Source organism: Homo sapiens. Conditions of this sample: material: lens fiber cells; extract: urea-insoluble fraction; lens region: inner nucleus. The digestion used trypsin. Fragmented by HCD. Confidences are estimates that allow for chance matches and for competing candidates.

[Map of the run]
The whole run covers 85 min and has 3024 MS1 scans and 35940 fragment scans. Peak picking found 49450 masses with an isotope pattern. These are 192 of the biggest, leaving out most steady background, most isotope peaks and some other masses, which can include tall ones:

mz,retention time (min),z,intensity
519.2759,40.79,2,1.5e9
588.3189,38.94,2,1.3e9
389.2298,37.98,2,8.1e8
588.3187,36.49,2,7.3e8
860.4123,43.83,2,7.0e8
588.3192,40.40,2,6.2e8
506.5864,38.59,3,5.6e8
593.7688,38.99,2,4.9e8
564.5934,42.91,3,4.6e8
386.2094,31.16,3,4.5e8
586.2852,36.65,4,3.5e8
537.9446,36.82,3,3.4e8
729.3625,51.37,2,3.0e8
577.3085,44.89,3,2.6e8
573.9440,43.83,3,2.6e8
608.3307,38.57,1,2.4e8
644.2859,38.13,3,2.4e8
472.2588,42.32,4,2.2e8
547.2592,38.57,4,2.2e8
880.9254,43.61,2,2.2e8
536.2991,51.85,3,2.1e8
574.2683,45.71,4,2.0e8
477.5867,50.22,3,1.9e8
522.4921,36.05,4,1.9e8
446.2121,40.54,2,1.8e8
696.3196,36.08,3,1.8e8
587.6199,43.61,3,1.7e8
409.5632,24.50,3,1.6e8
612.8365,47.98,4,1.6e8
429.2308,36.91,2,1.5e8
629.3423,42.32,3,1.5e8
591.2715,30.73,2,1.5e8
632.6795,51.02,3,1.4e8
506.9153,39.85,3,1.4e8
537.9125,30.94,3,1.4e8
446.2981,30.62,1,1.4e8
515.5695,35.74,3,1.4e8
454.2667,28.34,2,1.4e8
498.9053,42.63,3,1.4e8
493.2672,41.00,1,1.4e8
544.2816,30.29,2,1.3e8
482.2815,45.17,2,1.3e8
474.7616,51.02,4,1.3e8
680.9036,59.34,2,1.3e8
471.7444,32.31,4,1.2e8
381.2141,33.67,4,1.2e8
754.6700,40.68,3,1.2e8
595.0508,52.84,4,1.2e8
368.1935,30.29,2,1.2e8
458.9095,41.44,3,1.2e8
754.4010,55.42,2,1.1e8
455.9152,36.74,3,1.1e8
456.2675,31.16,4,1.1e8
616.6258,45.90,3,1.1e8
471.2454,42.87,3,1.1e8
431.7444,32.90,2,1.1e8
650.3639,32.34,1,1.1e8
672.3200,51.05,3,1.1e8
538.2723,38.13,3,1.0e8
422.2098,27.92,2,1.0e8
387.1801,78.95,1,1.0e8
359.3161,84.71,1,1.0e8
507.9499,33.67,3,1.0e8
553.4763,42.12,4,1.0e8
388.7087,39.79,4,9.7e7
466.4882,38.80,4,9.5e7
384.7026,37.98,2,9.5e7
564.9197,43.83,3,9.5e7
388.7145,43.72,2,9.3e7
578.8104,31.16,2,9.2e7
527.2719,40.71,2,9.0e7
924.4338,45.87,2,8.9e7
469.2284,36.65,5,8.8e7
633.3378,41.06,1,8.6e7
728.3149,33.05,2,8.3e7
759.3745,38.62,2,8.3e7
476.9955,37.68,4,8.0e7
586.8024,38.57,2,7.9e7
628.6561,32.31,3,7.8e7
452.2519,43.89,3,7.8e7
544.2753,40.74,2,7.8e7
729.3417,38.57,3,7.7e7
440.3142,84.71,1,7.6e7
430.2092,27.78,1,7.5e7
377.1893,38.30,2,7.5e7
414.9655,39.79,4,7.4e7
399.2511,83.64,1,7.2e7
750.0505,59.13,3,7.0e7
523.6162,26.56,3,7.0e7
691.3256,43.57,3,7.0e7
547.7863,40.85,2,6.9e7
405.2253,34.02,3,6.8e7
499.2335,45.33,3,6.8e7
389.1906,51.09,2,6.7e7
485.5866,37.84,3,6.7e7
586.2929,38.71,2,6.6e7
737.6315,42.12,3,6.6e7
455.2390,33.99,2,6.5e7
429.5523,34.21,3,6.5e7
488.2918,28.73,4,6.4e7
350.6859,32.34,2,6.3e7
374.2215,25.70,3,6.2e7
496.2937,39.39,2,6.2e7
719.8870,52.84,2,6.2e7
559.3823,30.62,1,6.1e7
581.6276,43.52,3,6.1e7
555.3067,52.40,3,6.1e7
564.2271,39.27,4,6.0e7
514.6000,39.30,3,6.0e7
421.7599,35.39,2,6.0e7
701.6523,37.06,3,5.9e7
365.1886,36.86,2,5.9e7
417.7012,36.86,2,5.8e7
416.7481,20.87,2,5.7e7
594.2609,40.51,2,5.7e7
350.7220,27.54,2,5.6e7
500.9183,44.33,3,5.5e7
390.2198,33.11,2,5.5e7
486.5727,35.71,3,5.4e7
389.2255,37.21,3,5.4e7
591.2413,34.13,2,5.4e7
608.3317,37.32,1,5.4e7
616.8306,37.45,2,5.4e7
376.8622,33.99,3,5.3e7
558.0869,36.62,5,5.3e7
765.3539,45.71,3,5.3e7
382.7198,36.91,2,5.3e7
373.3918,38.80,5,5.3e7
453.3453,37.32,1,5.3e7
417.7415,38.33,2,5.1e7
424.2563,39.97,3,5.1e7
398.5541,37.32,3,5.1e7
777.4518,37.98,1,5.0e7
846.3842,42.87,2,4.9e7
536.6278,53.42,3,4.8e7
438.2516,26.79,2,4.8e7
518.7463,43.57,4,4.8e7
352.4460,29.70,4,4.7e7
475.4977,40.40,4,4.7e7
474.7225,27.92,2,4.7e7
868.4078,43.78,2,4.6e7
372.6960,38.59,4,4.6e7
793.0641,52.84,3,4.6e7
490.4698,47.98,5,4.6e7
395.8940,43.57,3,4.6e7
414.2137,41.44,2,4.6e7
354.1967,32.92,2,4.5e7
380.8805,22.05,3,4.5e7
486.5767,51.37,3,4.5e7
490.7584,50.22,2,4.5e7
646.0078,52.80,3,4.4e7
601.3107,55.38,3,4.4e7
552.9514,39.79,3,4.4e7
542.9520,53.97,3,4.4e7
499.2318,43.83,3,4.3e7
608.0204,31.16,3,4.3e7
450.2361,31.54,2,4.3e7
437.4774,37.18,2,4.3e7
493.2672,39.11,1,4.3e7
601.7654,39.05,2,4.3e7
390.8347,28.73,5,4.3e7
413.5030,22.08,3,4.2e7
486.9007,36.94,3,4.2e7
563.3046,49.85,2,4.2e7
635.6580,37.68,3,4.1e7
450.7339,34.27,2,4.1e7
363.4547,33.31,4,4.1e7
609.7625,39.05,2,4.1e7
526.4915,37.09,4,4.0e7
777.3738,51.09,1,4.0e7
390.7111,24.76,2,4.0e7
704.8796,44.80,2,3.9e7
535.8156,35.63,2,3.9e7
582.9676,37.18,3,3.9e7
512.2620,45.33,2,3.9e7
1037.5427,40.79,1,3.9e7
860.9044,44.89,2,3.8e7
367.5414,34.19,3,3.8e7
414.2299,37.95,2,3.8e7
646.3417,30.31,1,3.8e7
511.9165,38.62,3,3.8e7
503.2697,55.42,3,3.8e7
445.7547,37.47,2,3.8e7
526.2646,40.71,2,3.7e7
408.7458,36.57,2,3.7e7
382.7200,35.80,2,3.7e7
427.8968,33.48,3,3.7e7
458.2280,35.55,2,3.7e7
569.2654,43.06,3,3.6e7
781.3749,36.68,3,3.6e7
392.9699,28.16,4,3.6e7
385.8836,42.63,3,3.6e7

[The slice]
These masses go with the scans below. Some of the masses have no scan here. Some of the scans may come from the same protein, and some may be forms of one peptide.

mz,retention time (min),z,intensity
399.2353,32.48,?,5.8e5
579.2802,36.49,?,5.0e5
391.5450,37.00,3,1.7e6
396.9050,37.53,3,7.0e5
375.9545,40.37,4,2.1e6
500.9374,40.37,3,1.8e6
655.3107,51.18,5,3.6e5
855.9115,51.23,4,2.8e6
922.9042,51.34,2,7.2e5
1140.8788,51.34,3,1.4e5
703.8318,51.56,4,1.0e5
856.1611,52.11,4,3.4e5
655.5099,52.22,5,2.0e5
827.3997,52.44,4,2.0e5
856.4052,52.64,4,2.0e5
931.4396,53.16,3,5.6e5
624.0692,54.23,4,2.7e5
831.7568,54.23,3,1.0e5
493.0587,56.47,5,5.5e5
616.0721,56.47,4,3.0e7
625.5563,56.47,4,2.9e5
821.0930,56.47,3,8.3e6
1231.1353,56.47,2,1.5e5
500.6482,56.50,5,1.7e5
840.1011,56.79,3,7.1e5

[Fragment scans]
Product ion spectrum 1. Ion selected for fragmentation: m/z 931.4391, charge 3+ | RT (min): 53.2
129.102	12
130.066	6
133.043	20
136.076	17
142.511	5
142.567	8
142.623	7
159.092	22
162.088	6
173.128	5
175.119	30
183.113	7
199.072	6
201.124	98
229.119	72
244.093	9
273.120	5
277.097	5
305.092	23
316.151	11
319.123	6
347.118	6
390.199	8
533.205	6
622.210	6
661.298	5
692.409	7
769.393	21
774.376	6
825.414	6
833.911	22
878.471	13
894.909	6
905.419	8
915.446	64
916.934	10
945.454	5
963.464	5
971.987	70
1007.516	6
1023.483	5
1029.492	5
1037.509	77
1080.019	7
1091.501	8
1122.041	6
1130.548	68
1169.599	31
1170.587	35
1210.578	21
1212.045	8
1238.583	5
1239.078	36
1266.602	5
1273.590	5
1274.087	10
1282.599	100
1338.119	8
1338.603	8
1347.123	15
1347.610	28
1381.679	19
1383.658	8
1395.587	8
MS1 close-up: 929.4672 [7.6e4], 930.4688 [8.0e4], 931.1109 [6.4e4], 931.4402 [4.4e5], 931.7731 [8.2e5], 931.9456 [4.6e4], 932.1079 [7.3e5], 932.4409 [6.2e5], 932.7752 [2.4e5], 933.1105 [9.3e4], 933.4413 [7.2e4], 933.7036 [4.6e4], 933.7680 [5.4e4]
Best match: VESGC(cam)WMLYERPNYQ(deam)GQ(deam)QYLLR
Certainty: likely
Could also be: VESGC(cam)WMLYERPN(deam)YQGQ(deam)QYLLR (long shot)
From: Gamma-crystallin C (CRYGC, P07315)
Annotated peaks, taking the likeliest candidate:
1282.599	y20^2
201.124	a2
1037.509	y16^2
229.119	b2
971.987	y15^2
1130.548	y17^2
915.446	y14^2
1239.078	y19^2
1170.587	y9
175.119	y1
305.092	internal SGC(cam)
833.911	y13^2
159.092	imm(W)
769.393	y12^2
133.043	imm(C(cam))
1381.679	y11
136.076	imm(Y)
1347.123	y21^2
878.471	y7
316.151	b3
1274.087	y20-NH3^2
1338.603	y21-NH3^2
1338.119	y21-H2O^2
692.409	y5
347.118	internal C(cam)W
1007.516	y8
533.205	b5
319.123	internal C(cam)W-CO
1122.041	y17-NH3^2
1273.590	y20-H2O^2

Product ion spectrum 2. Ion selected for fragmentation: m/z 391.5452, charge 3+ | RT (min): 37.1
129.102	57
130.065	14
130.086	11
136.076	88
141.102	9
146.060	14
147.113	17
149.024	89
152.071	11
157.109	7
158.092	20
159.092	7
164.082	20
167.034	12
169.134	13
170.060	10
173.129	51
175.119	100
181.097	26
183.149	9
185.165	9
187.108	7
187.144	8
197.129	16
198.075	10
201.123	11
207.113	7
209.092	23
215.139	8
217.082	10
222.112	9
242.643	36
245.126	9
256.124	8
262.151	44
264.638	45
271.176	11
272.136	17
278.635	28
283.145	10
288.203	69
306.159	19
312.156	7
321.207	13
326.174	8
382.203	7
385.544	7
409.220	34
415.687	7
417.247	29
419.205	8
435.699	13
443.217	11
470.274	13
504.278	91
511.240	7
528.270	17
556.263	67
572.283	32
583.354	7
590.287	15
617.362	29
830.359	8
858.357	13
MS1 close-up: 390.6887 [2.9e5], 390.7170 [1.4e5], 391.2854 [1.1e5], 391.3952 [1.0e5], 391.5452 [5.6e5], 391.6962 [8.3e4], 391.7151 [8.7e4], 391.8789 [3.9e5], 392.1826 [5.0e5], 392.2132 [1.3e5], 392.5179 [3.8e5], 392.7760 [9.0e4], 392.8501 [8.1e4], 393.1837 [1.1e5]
Best match: DRFHLSEIR
Certainty: near certain
From: Gamma-crystallin C (CRYGC, P07315)
Annotated peaks:
175.119	y1
504.278	y4
288.203	y2
556.263	b4
617.362	y5
417.247	y3
278.635	b4^2
158.092	y1-NH3
272.136	b2
528.270	a4
271.176	y2-NH3
443.217	b7^2
326.174	b5-H2O^2
419.205	b3
385.544	parent-H2O^3
157.109	y1-H2O

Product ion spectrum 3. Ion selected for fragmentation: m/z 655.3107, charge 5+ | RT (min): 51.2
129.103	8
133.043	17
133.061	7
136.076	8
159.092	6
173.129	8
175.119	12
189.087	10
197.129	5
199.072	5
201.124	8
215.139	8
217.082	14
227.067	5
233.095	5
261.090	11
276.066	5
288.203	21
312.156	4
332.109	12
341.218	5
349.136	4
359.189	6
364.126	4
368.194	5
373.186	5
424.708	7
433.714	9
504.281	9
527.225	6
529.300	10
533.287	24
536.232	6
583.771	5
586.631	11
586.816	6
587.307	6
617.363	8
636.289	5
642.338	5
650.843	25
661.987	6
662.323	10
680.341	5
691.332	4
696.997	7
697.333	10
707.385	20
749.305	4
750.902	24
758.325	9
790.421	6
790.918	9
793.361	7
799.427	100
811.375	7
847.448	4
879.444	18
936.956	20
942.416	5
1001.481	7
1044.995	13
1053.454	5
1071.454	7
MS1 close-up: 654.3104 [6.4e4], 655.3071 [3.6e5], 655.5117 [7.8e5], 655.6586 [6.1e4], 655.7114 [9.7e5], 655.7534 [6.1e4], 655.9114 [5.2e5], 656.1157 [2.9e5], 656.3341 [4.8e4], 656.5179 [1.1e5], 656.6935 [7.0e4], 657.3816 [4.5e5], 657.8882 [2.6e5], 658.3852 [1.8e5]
Compared with scan 2, this peptide measures about 2099.90 Da heavier. Recurring here: scan 2's y1, y2, y4 and y5.
Best match: EDHKGLMMELSEDC(cam)PSIQDRFHLSEIR
Certainty: near certain
From: Gamma-crystallin C (CRYGC, P07315)
Annotated peaks:
799.427	y13^2
650.843	y10^2
750.902	y12^2
533.287	y13^3
288.203	y2
936.956	y15^2
707.385	y11^2
879.444	y14^2
133.043	imm(C(cam))
217.082	a2
1044.995	y17^2
175.119	y1
332.109	internal SED
586.631	y14^3
261.090	internal ME
697.333	y17^3 iso1
529.300	y8^2
662.323	b6-H2O
790.918	y13-NH3^2
504.281	y4
758.325	b13^2
201.124	internal LS
173.129	internal LS-CO
617.363	y5
1071.454	b9
793.361	b7-H2O
696.997	y17^3
1001.481	y16^2
811.375	b7
586.816	y9^2
790.421	y13-H2O^2
536.232	b9^2
527.225	b9-H2O^2
680.341	b6
233.095	internal ME-CO
583.771	b10-H2O^2
636.289	b11^2
276.066	internal DC(cam)
942.416	b8
1053.454	b9-H2O
227.067	b2-H2O
364.126	b3-H2O

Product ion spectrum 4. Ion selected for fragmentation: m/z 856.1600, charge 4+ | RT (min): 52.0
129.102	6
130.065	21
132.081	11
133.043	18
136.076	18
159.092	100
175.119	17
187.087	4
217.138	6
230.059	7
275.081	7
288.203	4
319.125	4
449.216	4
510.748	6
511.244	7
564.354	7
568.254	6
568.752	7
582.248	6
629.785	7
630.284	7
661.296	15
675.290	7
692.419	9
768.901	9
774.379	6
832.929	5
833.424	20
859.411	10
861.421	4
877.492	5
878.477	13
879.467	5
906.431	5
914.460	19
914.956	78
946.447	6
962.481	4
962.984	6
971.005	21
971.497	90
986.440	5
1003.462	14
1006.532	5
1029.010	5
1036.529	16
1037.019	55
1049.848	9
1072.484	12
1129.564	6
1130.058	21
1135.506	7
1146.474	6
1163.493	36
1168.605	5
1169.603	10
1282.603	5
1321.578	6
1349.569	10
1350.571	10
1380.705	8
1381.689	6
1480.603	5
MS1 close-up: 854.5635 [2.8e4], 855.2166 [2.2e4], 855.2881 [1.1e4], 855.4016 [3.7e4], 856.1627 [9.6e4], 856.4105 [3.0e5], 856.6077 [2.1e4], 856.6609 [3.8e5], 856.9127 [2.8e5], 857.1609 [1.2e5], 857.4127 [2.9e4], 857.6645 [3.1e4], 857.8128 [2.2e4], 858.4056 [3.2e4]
Best match: C(cam)NSIRVESGC(cam)WMLYERPNYQGQ(deam)QYLLR
Certainty: toss-up
Could also be: C(cam)NSIRVESGC(cam)WMLYERPNYQ(deam)GQQYLLR (long shot); C(cam)NSIRVESGC(cam)WMLYERPNYQGQQ(deam)YLLR (long shot)
From: Gamma-crystallin C (CRYGC, P07315)
Annotated peaks, taking the likeliest candidate:
159.092	imm(W)
971.497	y15^2
914.956	y14^2
1037.019	y16^2
1163.493	b10
1130.058	y17^2
833.424	y13^2
133.043	a1
136.076	imm(Y)
175.119	y1
1003.462	b9
878.477	y7
1169.603	y9
1350.571	b11 iso1
859.411	b7
1349.569	b11
1049.848	y25^3
692.419	y5
768.901	y12^2
1380.705	y11
1135.506	a10
675.290	b11^2
275.081	b2
564.354	y4
962.984	y15-NH3^2
946.447	b8
582.248	b10^2
1146.474	b10-NH3
1321.578	a11
906.431	y14-NH3^2
1006.532	y8
986.440	b9-NH3
1480.603	b12
449.216	internal YER
288.203	y2
962.481	y15-H2O^2

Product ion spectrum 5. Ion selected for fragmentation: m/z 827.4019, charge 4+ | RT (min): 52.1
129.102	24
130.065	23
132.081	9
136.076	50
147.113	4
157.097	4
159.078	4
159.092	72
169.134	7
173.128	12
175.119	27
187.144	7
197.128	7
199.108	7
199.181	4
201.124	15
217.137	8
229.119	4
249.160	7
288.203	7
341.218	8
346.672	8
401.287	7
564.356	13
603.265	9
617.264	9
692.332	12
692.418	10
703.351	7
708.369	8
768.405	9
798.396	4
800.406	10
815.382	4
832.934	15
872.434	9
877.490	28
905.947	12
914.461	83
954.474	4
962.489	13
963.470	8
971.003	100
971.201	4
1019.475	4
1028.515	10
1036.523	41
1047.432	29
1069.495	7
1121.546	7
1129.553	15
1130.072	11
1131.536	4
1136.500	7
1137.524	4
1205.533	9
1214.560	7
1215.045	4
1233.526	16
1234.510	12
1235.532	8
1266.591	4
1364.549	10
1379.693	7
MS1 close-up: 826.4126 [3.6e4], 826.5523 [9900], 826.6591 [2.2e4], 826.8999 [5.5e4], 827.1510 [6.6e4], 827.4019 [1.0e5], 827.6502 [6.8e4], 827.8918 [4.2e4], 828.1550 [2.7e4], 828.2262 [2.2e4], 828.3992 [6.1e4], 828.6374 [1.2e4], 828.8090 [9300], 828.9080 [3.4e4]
Best match: CNSIRVESGCWMLYERPNYQGQQYLLR
Certainty: near certain
From: Gamma-crystallin C (CRYGC, P07315)
Annotated peaks:
971.003	y15^2
914.461	y14^2
159.092	imm(W)
136.076	imm(Y)
1036.523	y16^2
877.490	y7
175.119	y1
832.934	y13^2
1129.553	y17^2
201.124	internal SI
962.489	y15-NH3^2
564.356	y4
173.128	internal SI-CO
905.947	y14-NH3^2
692.418	y5
768.405	y12^2
1235.532	b11
1379.693	y11
288.203	y2
401.287	y3
229.119	internal VE

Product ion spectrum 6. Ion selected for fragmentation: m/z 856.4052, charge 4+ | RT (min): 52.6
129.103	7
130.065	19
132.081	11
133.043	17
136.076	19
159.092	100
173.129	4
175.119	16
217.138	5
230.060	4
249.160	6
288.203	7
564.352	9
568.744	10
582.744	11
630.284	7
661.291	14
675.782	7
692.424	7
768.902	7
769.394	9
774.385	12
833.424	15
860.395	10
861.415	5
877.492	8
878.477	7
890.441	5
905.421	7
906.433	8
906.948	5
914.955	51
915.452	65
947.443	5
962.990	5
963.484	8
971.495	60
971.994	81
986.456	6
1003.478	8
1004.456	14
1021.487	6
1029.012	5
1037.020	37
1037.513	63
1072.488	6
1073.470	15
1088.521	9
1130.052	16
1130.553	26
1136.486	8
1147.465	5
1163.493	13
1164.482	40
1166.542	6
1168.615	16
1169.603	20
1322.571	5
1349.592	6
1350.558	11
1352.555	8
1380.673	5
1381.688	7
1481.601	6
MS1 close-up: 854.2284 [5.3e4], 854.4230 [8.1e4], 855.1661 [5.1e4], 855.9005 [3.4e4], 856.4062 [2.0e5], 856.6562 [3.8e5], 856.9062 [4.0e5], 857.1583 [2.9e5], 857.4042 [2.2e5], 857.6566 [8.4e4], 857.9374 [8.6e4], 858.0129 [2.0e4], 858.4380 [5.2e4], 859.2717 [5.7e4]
Compared with scan 5, this peptide measures about 116.01 Da heavier. The peaks in common include scan 5's y1, y2, y4 and y7.
Best match: C(cam)N(deam)SIRVESGC(cam)WMLYERPN(deam)YQGQQYLLR
Certainty: toss-up
Could also be: C(cam)N(deam)SIRVESGC(cam)WMLYERPNYQ(deam)GQQYLLR (long shot); C(cam)N(deam)SIRVESGC(cam)WMLYERPNYQGQ(deam)QYLLR (long shot); C(cam)N(deam)SIRVESGC(cam)WMLYERPNYQGQQ(deam)YLLR (long shot)
From: Gamma-crystallin C (CRYGC, P07315)
Annotated peaks, taking the likeliest candidate:
159.092	imm(W)
971.994	y15^2 iso1
915.452	y14^2 iso1
1037.513	y16^2 iso1
971.495	y15^2
914.955	y14^2
1164.482	b10
1037.020	y16^2
1130.553	y17^2 iso1
136.076	imm(Y)
133.043	a1
1130.052	y17^2
1168.615	y9
175.119	y1
833.424	y13^2
1004.456	b9
582.744	b10^2
1350.558	b11
860.395	b7
564.352	y4
906.433	y14-NH3^2
963.484	y15-NH3^2 iso1
877.492	y7
1136.486	a10
768.902	y12^2
675.782	b11^2
288.203	y2
1481.601	b12
962.990	y15-NH3^2
1322.571	a11
1147.465	b10-NH3

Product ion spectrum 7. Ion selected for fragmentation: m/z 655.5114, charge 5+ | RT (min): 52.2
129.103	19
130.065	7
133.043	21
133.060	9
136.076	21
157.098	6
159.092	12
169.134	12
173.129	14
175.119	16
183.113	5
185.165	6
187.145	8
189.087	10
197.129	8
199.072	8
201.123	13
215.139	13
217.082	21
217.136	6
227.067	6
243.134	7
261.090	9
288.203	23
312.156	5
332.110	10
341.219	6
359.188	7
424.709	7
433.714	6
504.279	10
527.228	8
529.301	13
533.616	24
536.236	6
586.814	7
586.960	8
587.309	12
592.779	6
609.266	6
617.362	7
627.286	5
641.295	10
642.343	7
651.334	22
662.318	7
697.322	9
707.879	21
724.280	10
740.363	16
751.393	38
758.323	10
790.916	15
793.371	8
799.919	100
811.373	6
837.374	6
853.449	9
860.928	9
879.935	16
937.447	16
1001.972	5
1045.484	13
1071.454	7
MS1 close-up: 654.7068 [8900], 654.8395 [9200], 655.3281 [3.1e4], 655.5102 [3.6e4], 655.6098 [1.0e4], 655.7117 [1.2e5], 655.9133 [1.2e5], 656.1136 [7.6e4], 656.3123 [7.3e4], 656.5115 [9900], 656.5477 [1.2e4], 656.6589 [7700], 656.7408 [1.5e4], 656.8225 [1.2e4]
Relative to scan 3, this peptide measures about 1.00 Da heavier. The peaks in common include that scan's b9^2, b13^2, y1, y2, y4, y5, y8^2 and y9^2. Moved by the same mass, divided by the ion's charge: that scan's y10^2 to 651.334, y11^2 to 707.879, y12^2 to 751.393, y13^2 to 799.919, y13^3 to 533.616.
Best match: EDHKGLMMELSEDC(cam)PSIQ(deam)DRFHLSEIR
Certainty: near certain
From: Gamma-crystallin C (CRYGC, P07315)
Annotated peaks:
799.919	y13^2
751.393	y12^2
533.616	y13^3
288.203	y2
651.334	y10^2
133.043	imm(C(cam))
707.879	y11^2
217.082	a2
175.119	y1
937.447	y15^2
879.935	y14^2
790.916	y13-H2O^2
173.129	internal LS-CO
1045.484	y17^2
215.139	internal EL-CO
201.123	internal LS
529.301	y8^2
332.110	internal SED
758.323	b13^2
504.279	y4
261.090	internal ME
697.322	y17^3
586.960	y14^3
793.371	b7-H2O
527.228	b9-H2O^2
586.814	y9^2
662.318	b6-H2O
1071.454	b9
617.362	y5
243.134	internal EL
811.373	b7
227.067	b2-H2O
536.236	b9^2
592.779	b10^2
1001.972	y16^2
627.286	b11-H2O^2
183.113	internal LS-H2O

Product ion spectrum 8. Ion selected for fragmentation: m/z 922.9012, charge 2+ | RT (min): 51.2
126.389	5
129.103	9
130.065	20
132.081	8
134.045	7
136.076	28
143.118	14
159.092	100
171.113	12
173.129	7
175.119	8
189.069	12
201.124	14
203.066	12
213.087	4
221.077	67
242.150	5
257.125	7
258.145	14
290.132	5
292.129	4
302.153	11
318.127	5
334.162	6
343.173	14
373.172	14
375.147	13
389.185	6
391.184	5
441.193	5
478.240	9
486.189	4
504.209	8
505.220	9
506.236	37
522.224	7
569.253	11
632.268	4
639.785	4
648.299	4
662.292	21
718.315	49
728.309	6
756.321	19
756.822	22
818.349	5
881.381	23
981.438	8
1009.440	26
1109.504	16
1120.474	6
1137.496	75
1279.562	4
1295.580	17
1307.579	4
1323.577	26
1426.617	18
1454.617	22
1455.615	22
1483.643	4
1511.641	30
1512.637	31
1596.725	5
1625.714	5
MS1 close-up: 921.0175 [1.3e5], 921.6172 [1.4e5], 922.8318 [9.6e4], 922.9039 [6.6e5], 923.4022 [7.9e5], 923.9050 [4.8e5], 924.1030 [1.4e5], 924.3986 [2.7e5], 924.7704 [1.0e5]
Best match: RGEYPDYQQWMGLSD
Certainty: near certain
From: Gamma-crystallin C (CRYGC, P07315) (or a close relative)
Annotated peaks:
159.092	imm(W)
1137.496	b9
221.077	y2
718.315	b6
506.236	b4
1512.637	b12 iso1
1511.641	b12
136.076	imm(Y)
1009.440	b8
1323.577	b10
881.381	b7
1455.615	b11 iso1
756.822	b12^2 iso1
1454.617	b11
662.292	b10^2
756.321	b12^2
1426.617	a11
1295.580	a10
1109.504	a9
343.173	b3
373.172	y4-H2O
258.145	internal GLS
143.118	internal GL-CO
201.124	internal LS
375.147	internal WMG
171.113	internal GL
203.066	y2-H2O
189.069	internal MG
302.153	internal MGL
569.253	b9^2
478.240	a4
505.220	b8^2
504.209	y5-H2O
981.438	a8
134.045	y1
522.224	y5
173.129	internal LS-CO
257.125	internal QQ
334.162	y3
1120.474	b9-NH3
389.185	internal MGLS
290.132	internal WM-CO
391.184	y4
441.193	b7^2
318.127	internal WM
818.349	y7-H2O
292.129	internal YQ
1483.643	a12
632.268	internal PDYQQ
213.087	internal PD

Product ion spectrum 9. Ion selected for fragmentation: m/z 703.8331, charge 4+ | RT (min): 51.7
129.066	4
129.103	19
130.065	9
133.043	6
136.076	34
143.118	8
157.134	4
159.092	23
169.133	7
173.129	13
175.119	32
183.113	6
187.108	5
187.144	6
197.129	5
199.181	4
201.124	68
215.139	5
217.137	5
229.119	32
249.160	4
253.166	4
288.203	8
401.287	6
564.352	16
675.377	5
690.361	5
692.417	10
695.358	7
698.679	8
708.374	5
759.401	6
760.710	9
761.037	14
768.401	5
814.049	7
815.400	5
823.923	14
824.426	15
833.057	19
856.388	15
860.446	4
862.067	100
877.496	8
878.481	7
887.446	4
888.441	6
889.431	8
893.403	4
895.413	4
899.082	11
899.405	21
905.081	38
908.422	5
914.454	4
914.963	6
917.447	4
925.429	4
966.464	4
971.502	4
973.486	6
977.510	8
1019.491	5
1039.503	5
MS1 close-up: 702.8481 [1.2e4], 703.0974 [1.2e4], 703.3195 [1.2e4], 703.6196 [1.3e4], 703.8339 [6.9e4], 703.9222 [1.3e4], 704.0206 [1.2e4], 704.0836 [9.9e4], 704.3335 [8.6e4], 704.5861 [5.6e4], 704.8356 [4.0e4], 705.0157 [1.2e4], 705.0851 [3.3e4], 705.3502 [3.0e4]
Relative to scan 5, this peptide measures about 494.28 Da lighter. Shared peaks include that scan's y1, y2, y3, y4, y5, y7 and y12^2.
Best match: VESGC(cam)WMLYERPNYQGQQYLLR with a sodium ion in place of a proton (+21.982 Da) (unlocalised)
Certainty: very likely
From: Gamma-crystallin C (CRYGC, P07315)
Annotated peaks:
862.067	y20^3
201.124	a2
905.081	y21^3
136.076	imm(Y)
175.119	y1
229.119	b2
159.092	imm(W)
833.057	y19^3
564.352	y4
692.417	y5
760.710	y17^3
698.679	y16^3
877.496	y7
288.203	y2
814.049	y18^3
973.486	y15-NH3^2
401.287	y3
133.043	imm(C(cam))
690.361	y11^2
768.401	y12^2
675.377	y5-NH3

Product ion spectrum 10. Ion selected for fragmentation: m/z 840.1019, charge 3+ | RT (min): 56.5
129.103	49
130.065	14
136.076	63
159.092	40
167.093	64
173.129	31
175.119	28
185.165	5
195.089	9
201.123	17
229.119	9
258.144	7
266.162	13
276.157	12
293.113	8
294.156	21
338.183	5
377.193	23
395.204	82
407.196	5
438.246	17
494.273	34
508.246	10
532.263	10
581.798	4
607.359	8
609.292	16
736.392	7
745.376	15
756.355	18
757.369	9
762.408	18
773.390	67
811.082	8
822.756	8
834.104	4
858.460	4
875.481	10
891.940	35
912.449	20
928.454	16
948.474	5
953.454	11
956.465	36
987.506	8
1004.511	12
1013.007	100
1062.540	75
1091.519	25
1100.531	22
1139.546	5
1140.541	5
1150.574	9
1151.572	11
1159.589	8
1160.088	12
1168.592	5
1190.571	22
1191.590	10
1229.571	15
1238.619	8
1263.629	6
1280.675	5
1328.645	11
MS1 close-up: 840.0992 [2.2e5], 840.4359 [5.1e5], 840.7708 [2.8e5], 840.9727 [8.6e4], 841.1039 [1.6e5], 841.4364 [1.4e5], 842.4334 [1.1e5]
Best match: SLH(cam)VLEGC(cam)WVLYELPNYRGR
Certainty: likely
Could also be: (cam)-SLHVLEGC(cam)WVLYELPNYRGR (long shot)
From: Gamma-crystallin C (CRYGC, P07315)
Annotated peaks, taking the likeliest candidate:
1013.007	y16^2
395.204	b3
1062.540	y17^2
773.390	y18^3
136.076	imm(Y)
159.092	imm(W)
956.465	y15^2
891.940	y14^2
494.273	b4
173.129	a2
175.119	y1
377.193	b3-H2O
294.156	internal H(cam)V
762.408	y6
438.246	y7^2
201.123	b2
745.376	y6-NH3
266.162	internal H(cam)V-CO
1160.088	y18^2 iso1
276.157	y4^2
1151.572	y9-NH3 iso1
953.454	b8
875.481	y7
1150.574	y9-NH3
607.359	b5
987.506	y8-NH3
293.113	internal YE
811.082	y19^3
1159.589	y18^2
736.392	b6
1140.541	b9 iso1
1280.675	y10
1139.546	b9
858.460	y7-NH3

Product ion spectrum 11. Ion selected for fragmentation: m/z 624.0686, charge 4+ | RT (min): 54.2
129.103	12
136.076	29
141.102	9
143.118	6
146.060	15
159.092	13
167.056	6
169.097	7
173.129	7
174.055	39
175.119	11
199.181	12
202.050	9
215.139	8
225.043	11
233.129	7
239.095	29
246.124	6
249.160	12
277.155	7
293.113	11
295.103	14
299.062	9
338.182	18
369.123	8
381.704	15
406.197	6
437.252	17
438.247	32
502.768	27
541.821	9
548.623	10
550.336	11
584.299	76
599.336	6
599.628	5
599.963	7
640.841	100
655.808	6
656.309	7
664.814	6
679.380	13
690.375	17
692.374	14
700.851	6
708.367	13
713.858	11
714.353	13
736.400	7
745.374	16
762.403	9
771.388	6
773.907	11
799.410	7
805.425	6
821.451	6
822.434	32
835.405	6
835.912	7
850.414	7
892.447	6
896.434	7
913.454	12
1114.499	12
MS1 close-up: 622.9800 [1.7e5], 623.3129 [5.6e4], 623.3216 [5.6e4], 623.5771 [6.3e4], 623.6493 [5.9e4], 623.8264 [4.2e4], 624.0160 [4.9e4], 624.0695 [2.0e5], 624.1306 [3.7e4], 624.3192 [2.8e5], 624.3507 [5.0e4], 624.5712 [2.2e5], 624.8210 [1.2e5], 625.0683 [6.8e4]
Best match: SLHVLEGC(cam)W(diox)VLYELPNYRGR
Certainty: very likely
From: Gamma-crystallin C (CRYGC, P07315)
Annotated peaks:
640.841	y10^2
584.299	y9^2
438.247	y7^2
136.076	imm(Y)
502.768	y8^2
338.182	b3
437.252	b4
690.375	y11^2
381.704	y6^2
679.380	b6
159.092	imm(W)
1114.499	b9
249.160	internal LY-CO
550.336	b5
293.113	internal YE
175.119	y1
762.403	y6
277.155	internal LY
173.129	a2
799.410	y12^2
736.400	b7
896.434	b8
406.197	internal LYE

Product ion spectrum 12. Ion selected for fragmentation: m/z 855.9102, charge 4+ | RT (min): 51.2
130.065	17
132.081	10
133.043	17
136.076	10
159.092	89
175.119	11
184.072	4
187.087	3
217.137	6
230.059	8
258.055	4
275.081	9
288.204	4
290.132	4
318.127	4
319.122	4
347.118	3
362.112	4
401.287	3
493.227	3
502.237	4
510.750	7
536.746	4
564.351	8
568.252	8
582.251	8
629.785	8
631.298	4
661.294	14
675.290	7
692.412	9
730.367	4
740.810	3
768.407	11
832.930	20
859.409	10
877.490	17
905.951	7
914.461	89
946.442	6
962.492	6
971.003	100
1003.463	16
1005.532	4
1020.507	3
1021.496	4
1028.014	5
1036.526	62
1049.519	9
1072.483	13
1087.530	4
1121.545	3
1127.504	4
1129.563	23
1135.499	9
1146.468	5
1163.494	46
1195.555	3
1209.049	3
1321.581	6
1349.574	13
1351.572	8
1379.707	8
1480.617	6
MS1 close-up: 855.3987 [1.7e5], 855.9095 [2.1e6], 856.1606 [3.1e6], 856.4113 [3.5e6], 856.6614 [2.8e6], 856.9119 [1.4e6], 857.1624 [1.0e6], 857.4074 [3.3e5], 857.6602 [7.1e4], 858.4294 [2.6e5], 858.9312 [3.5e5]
Compared with scan 5, the neutral mass is about 114.03 Da heavier. Shared peaks include that scan's y7, y11, y12^2, y13^2, y14^2, y15^2, y16^2 and y17^2. Shifted by that mass: that scan's b11 to 1349.574.
Best match: C(cam)NSIRVESGC(cam)WMLYERPNYQGQQYLLR
Certainty: near certain
From: Gamma-crystallin C (CRYGC, P07315)
Annotated peaks:
971.003	y15^2
914.461	y14^2
159.092	imm(W)
1036.526	y16^2
1163.494	b10
1129.563	y17^2
832.930	y13^2
133.043	a1
877.490	y7
1003.463	b9
1349.574	b11
768.407	y12^2
175.119	y1
859.409	b7
136.076	imm(Y)
1049.519	y25^3
692.412	y5
275.081	b2
1135.499	a10
582.251	b10^2
1379.707	y11
564.351	y4
675.290	b11^2
905.951	y14-NH3^2
1321.581	a11
962.492	y15-NH3^2
1480.617	b12
946.442	b8
1146.468	b10-NH3
1028.014	y16-NH3^2
258.055	b2-NH3
631.298	b5
502.237	b9^2
290.132	internal WM-CO
288.204	y2
362.112	b3
319.122	internal C(cam)W-CO
318.127	internal WM
1087.530	y26^3
730.367	b6
1020.507	y24^3
347.118	internal C(cam)W
740.810	b12^2
401.287	y3
493.227	b9-H2O^2

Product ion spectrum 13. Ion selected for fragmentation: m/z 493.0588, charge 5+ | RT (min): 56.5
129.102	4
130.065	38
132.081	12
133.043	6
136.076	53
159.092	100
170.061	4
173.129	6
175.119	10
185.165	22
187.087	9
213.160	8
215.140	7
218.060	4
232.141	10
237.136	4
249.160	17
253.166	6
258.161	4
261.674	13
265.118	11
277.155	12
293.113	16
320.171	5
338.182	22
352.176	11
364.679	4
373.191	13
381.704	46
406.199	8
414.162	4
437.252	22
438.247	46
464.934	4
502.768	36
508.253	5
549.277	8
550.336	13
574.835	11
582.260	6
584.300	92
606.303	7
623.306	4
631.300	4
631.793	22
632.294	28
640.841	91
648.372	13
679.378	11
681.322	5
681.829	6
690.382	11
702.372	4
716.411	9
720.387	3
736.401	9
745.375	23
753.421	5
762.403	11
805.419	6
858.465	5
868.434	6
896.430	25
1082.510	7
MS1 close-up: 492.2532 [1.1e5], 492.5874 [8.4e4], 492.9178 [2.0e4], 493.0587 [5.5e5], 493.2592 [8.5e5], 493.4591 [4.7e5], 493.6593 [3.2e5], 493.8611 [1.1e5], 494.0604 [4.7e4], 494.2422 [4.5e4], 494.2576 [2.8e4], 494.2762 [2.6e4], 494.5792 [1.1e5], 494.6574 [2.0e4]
Compared with scan 11, the neutral mass is about 31.99 Da lighter. Shared peaks include scan 11's y1, y6, y6^2, y7^2, y8^2, y9^2, y10^2 and y11^2. Shifted by that mass: that scan's b9 to 1082.510.
Best match: SLHVLEGC(cam)WVLYELPNYRGR
Certainty: near certain
From: Gamma-crystallin C (CRYGC, P07315)
Annotated peaks:
159.092	imm(W)
584.300	y9^2
640.841	y10^2
136.076	imm(Y)
438.247	y7^2
381.704	y6^2
502.768	y8^2
896.430	b8
745.375	y6-NH3
338.182	b3
185.165	internal VL-CO
437.252	b4
249.160	internal LY-CO
293.113	internal YE
550.336	b5
373.191	y6-NH3^2
277.155	internal LY
679.378	b6
762.403	y6
265.118	internal YE-CO
690.382	y11^2
175.119	y1
232.141	y2
736.401	b7
213.160	internal VL
406.199	internal LYE
1082.510	b9
173.129	a2
868.434	a8
133.043	imm(C(cam))
320.171	b3-H2O
858.465	y7-NH3
218.060	internal GC(cam)
237.136	internal HV

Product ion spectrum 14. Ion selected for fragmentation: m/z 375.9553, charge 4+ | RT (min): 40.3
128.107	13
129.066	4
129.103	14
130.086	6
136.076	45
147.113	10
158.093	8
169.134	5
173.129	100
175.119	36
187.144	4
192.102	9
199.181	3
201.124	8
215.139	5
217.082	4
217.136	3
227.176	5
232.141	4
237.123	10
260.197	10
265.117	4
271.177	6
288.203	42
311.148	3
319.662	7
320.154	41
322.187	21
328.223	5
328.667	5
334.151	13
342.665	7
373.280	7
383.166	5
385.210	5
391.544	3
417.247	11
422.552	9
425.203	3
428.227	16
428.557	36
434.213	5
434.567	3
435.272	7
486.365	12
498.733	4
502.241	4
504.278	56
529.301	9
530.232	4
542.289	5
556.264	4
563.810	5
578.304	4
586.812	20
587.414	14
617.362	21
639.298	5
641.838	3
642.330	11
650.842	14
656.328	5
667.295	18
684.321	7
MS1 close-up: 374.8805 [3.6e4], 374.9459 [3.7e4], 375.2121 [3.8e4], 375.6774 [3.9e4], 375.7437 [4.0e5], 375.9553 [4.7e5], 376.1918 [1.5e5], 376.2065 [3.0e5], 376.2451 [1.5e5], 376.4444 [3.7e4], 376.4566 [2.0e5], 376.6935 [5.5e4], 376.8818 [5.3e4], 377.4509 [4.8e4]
Compared with scan 2, this peptide measures about 328.18 Da heavier. The peaks in common include scan 2's y1, y2, y3, y4 and y5.
Best match: SIQDRFHLSEIR
Certainty: near certain
From: Gamma-crystallin C (CRYGC, P07315)
Annotated peaks:
173.129	a2
504.278	y4
288.203	y2
175.119	y1
617.362	y5
586.812	y9^2
650.842	y10^2
417.247	y3
642.330	y10-NH3^2
529.301	y8^2
158.093	y1-NH3
201.124	b2
271.177	y2-NH3
434.213	b7-NH3^2
556.264	internal DRFH
578.304	y9-NH3^2
217.082	internal SE
391.544	y9^3
641.838	y10-H2O^2

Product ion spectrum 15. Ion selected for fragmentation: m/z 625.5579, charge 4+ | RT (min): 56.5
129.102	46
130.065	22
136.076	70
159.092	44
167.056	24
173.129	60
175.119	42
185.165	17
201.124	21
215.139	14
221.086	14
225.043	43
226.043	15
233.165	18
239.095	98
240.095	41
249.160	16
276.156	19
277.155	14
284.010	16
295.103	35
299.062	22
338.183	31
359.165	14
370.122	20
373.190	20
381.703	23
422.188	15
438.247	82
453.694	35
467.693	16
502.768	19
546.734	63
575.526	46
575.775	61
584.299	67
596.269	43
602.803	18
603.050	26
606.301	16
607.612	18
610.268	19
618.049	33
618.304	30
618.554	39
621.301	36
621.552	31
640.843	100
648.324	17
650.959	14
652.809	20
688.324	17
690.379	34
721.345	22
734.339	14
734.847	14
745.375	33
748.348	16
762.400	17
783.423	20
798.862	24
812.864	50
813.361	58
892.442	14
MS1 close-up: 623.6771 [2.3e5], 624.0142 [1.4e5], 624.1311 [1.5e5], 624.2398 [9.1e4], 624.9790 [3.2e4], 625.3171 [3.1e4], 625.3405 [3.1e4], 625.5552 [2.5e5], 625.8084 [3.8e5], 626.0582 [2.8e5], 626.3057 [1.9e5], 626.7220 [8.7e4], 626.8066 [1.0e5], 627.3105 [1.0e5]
Against scan 13, the neutral mass is about 37.94 Da heavier. Shared peaks include that scan's y1, y6, y6^2, y7^2, y8^2, y9^2, y10^2 and y11^2.
Best match: SLHVLEGC(cam)WVLYELPNYRGR with a potassium ion in place of a proton (+37.956 Da); the site is not settled
Certainty: very likely
From: Gamma-crystallin C (CRYGC, P07315)
Annotated peaks:
640.843	y10^2
438.247	y7^2
136.076	imm(Y)
584.299	y9^2
575.775	y18^4 iso1
173.129	a2
813.361	b13^2 iso1
812.864	b13^2
575.526	y18^4
159.092	imm(W)
175.119	y1
621.301	parent-NH3^4
690.379	y11^2
745.375	y6-NH3
621.552	parent-NH3^4 iso1
338.183	b3
381.703	y6^2
721.345	y17^3
201.124	b2
783.423	y12^2
373.190	y6-NH3^2
502.768	y8^2
610.268	b10^2
276.156	y4^2
688.324	y16^3
648.324	y5-NH3
762.400	y6
467.693	b8^2
249.160	internal LY-CO
748.348	b12^2
359.165	b6^2
277.155	internal LY

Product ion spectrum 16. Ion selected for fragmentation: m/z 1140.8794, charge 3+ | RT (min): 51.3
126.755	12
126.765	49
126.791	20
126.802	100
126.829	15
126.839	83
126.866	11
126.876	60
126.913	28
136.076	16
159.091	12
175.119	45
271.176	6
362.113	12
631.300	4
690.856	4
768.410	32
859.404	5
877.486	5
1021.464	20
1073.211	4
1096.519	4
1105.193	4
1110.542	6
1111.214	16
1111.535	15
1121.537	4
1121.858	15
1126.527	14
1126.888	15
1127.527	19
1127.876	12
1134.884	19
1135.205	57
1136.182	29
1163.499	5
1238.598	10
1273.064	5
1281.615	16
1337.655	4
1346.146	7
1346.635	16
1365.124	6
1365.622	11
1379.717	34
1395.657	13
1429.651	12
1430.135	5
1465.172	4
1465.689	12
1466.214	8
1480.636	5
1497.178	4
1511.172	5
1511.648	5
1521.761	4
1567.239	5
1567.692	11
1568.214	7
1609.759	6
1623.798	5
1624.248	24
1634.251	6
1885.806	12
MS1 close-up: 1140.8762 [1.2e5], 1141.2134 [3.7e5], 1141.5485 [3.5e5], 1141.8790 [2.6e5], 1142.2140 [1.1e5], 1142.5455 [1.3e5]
Same neutral mass as scan 12, at another charge and at about the same time. The peaks in common include that scan's b5, b7, b10, b12, y1, y7, y11 and y12^2.
Best match: C(cam)NSIRVESGC(cam)WMLYERPNYQGQQYLLR
Certainty: very likely
From: Gamma-crystallin C (CRYGC, P07315)
Annotated peaks:
1135.205	parent-NH3^3
175.119	y1
1379.717	y11
768.410	y12^2
1021.464	b16^2
1134.884	parent-H2O^3
1281.615	y20^2
136.076	imm(Y)
1395.657	y22^2
1885.806	b15
159.091	imm(W)
362.113	b3
1365.622	b22^2 iso1
1346.146	y21^2
1365.124	b22^2
271.176	y2-NH3
1480.636	b12
877.486	y7
1163.499	b10
859.404	b7
631.300	b5
1465.172	y23-NH3^2
1521.761	y24-NH3^2

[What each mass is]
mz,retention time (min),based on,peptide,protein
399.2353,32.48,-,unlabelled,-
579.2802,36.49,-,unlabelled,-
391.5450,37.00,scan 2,DRFHLSEIR,CRYGC
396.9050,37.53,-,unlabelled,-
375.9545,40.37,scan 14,SIQDRFHLSEIR,CRYGC
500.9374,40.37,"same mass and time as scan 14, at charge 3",SIQDRFHLSEIR,CRYGC
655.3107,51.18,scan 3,EDHKGLMMELSEDC(cam)PSIQDRFHLSEIR,CRYGC
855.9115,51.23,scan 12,C(cam)NSIRVESGC(cam)WMLYERPNYQGQQYLLR,CRYGC
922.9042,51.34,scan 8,RGEYPDYQQWMGLSD,CRYGC (or a close relative)
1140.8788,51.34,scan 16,C(cam)NSIRVESGC(cam)WMLYERPNYQGQQYLLR,CRYGC
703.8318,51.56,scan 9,VESGC(cam)WMLYERPNYQGQQYLLR with a sodium ion in place of a proton (+21.982 Da) (unlocalised),CRYGC
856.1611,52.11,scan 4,C(cam)NSIRVESGC(cam)WMLYERPNYQGQ(deam)QYLLR (site uncertain),CRYGC
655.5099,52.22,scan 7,EDHKGLMMELSEDC(cam)PSIQ(deam)DRFHLSEIR,CRYGC
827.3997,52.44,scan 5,CNSIRVESGCWMLYERPNYQGQQYLLR,CRYGC
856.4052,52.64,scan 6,C(cam)N(deam)SIRVESGC(cam)WMLYERPN(deam)YQGQQYLLR (site uncertain),CRYGC
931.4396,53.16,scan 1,VESGC(cam)WMLYERPNYQ(deam)GQ(deam)QYLLR (site uncertain),CRYGC
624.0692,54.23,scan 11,SLHVLEGC(cam)W(diox)VLYELPNYRGR,CRYGC
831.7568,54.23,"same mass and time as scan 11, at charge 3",SLHVLEGC(cam)W(diox)VLYELPNYRGR,CRYGC
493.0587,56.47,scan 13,SLHVLEGC(cam)WVLYELPNYRGR,CRYGC
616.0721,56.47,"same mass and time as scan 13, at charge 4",SLHVLEGC(cam)WVLYELPNYRGR,CRYGC
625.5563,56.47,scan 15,SLHVLEGC(cam)WVLYELPNYRGR with a potassium ion in place of a proton (+37.956 Da); the site is not settled,CRYGC
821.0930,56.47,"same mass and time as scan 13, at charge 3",SLHVLEGC(cam)WVLYELPNYRGR,CRYGC
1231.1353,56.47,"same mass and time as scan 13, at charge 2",SLHVLEGC(cam)WVLYELPNYRGR,CRYGC
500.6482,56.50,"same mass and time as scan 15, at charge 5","SLHVLEGC(cam)WVLYELPNYRGR, carrying a potassium ion in place of a proton (+37.956 Da) at an undetermined site",CRYGC
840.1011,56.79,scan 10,SLH(cam)VLEGC(cam)WVLYELPNYRGR (site uncertain),CRYGC

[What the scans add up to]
- Scans 1, 2, 3, 4, 5, 6, 7, 8, 9, 10, 11, 12, 13, 14, 15 and 16: 7 peptides of Gamma-crystallin C (CRYGC, P07315). These scans cover residues 33-74 and 96-142 of its 174 residues. 1 of the peptides could also come from a close relative.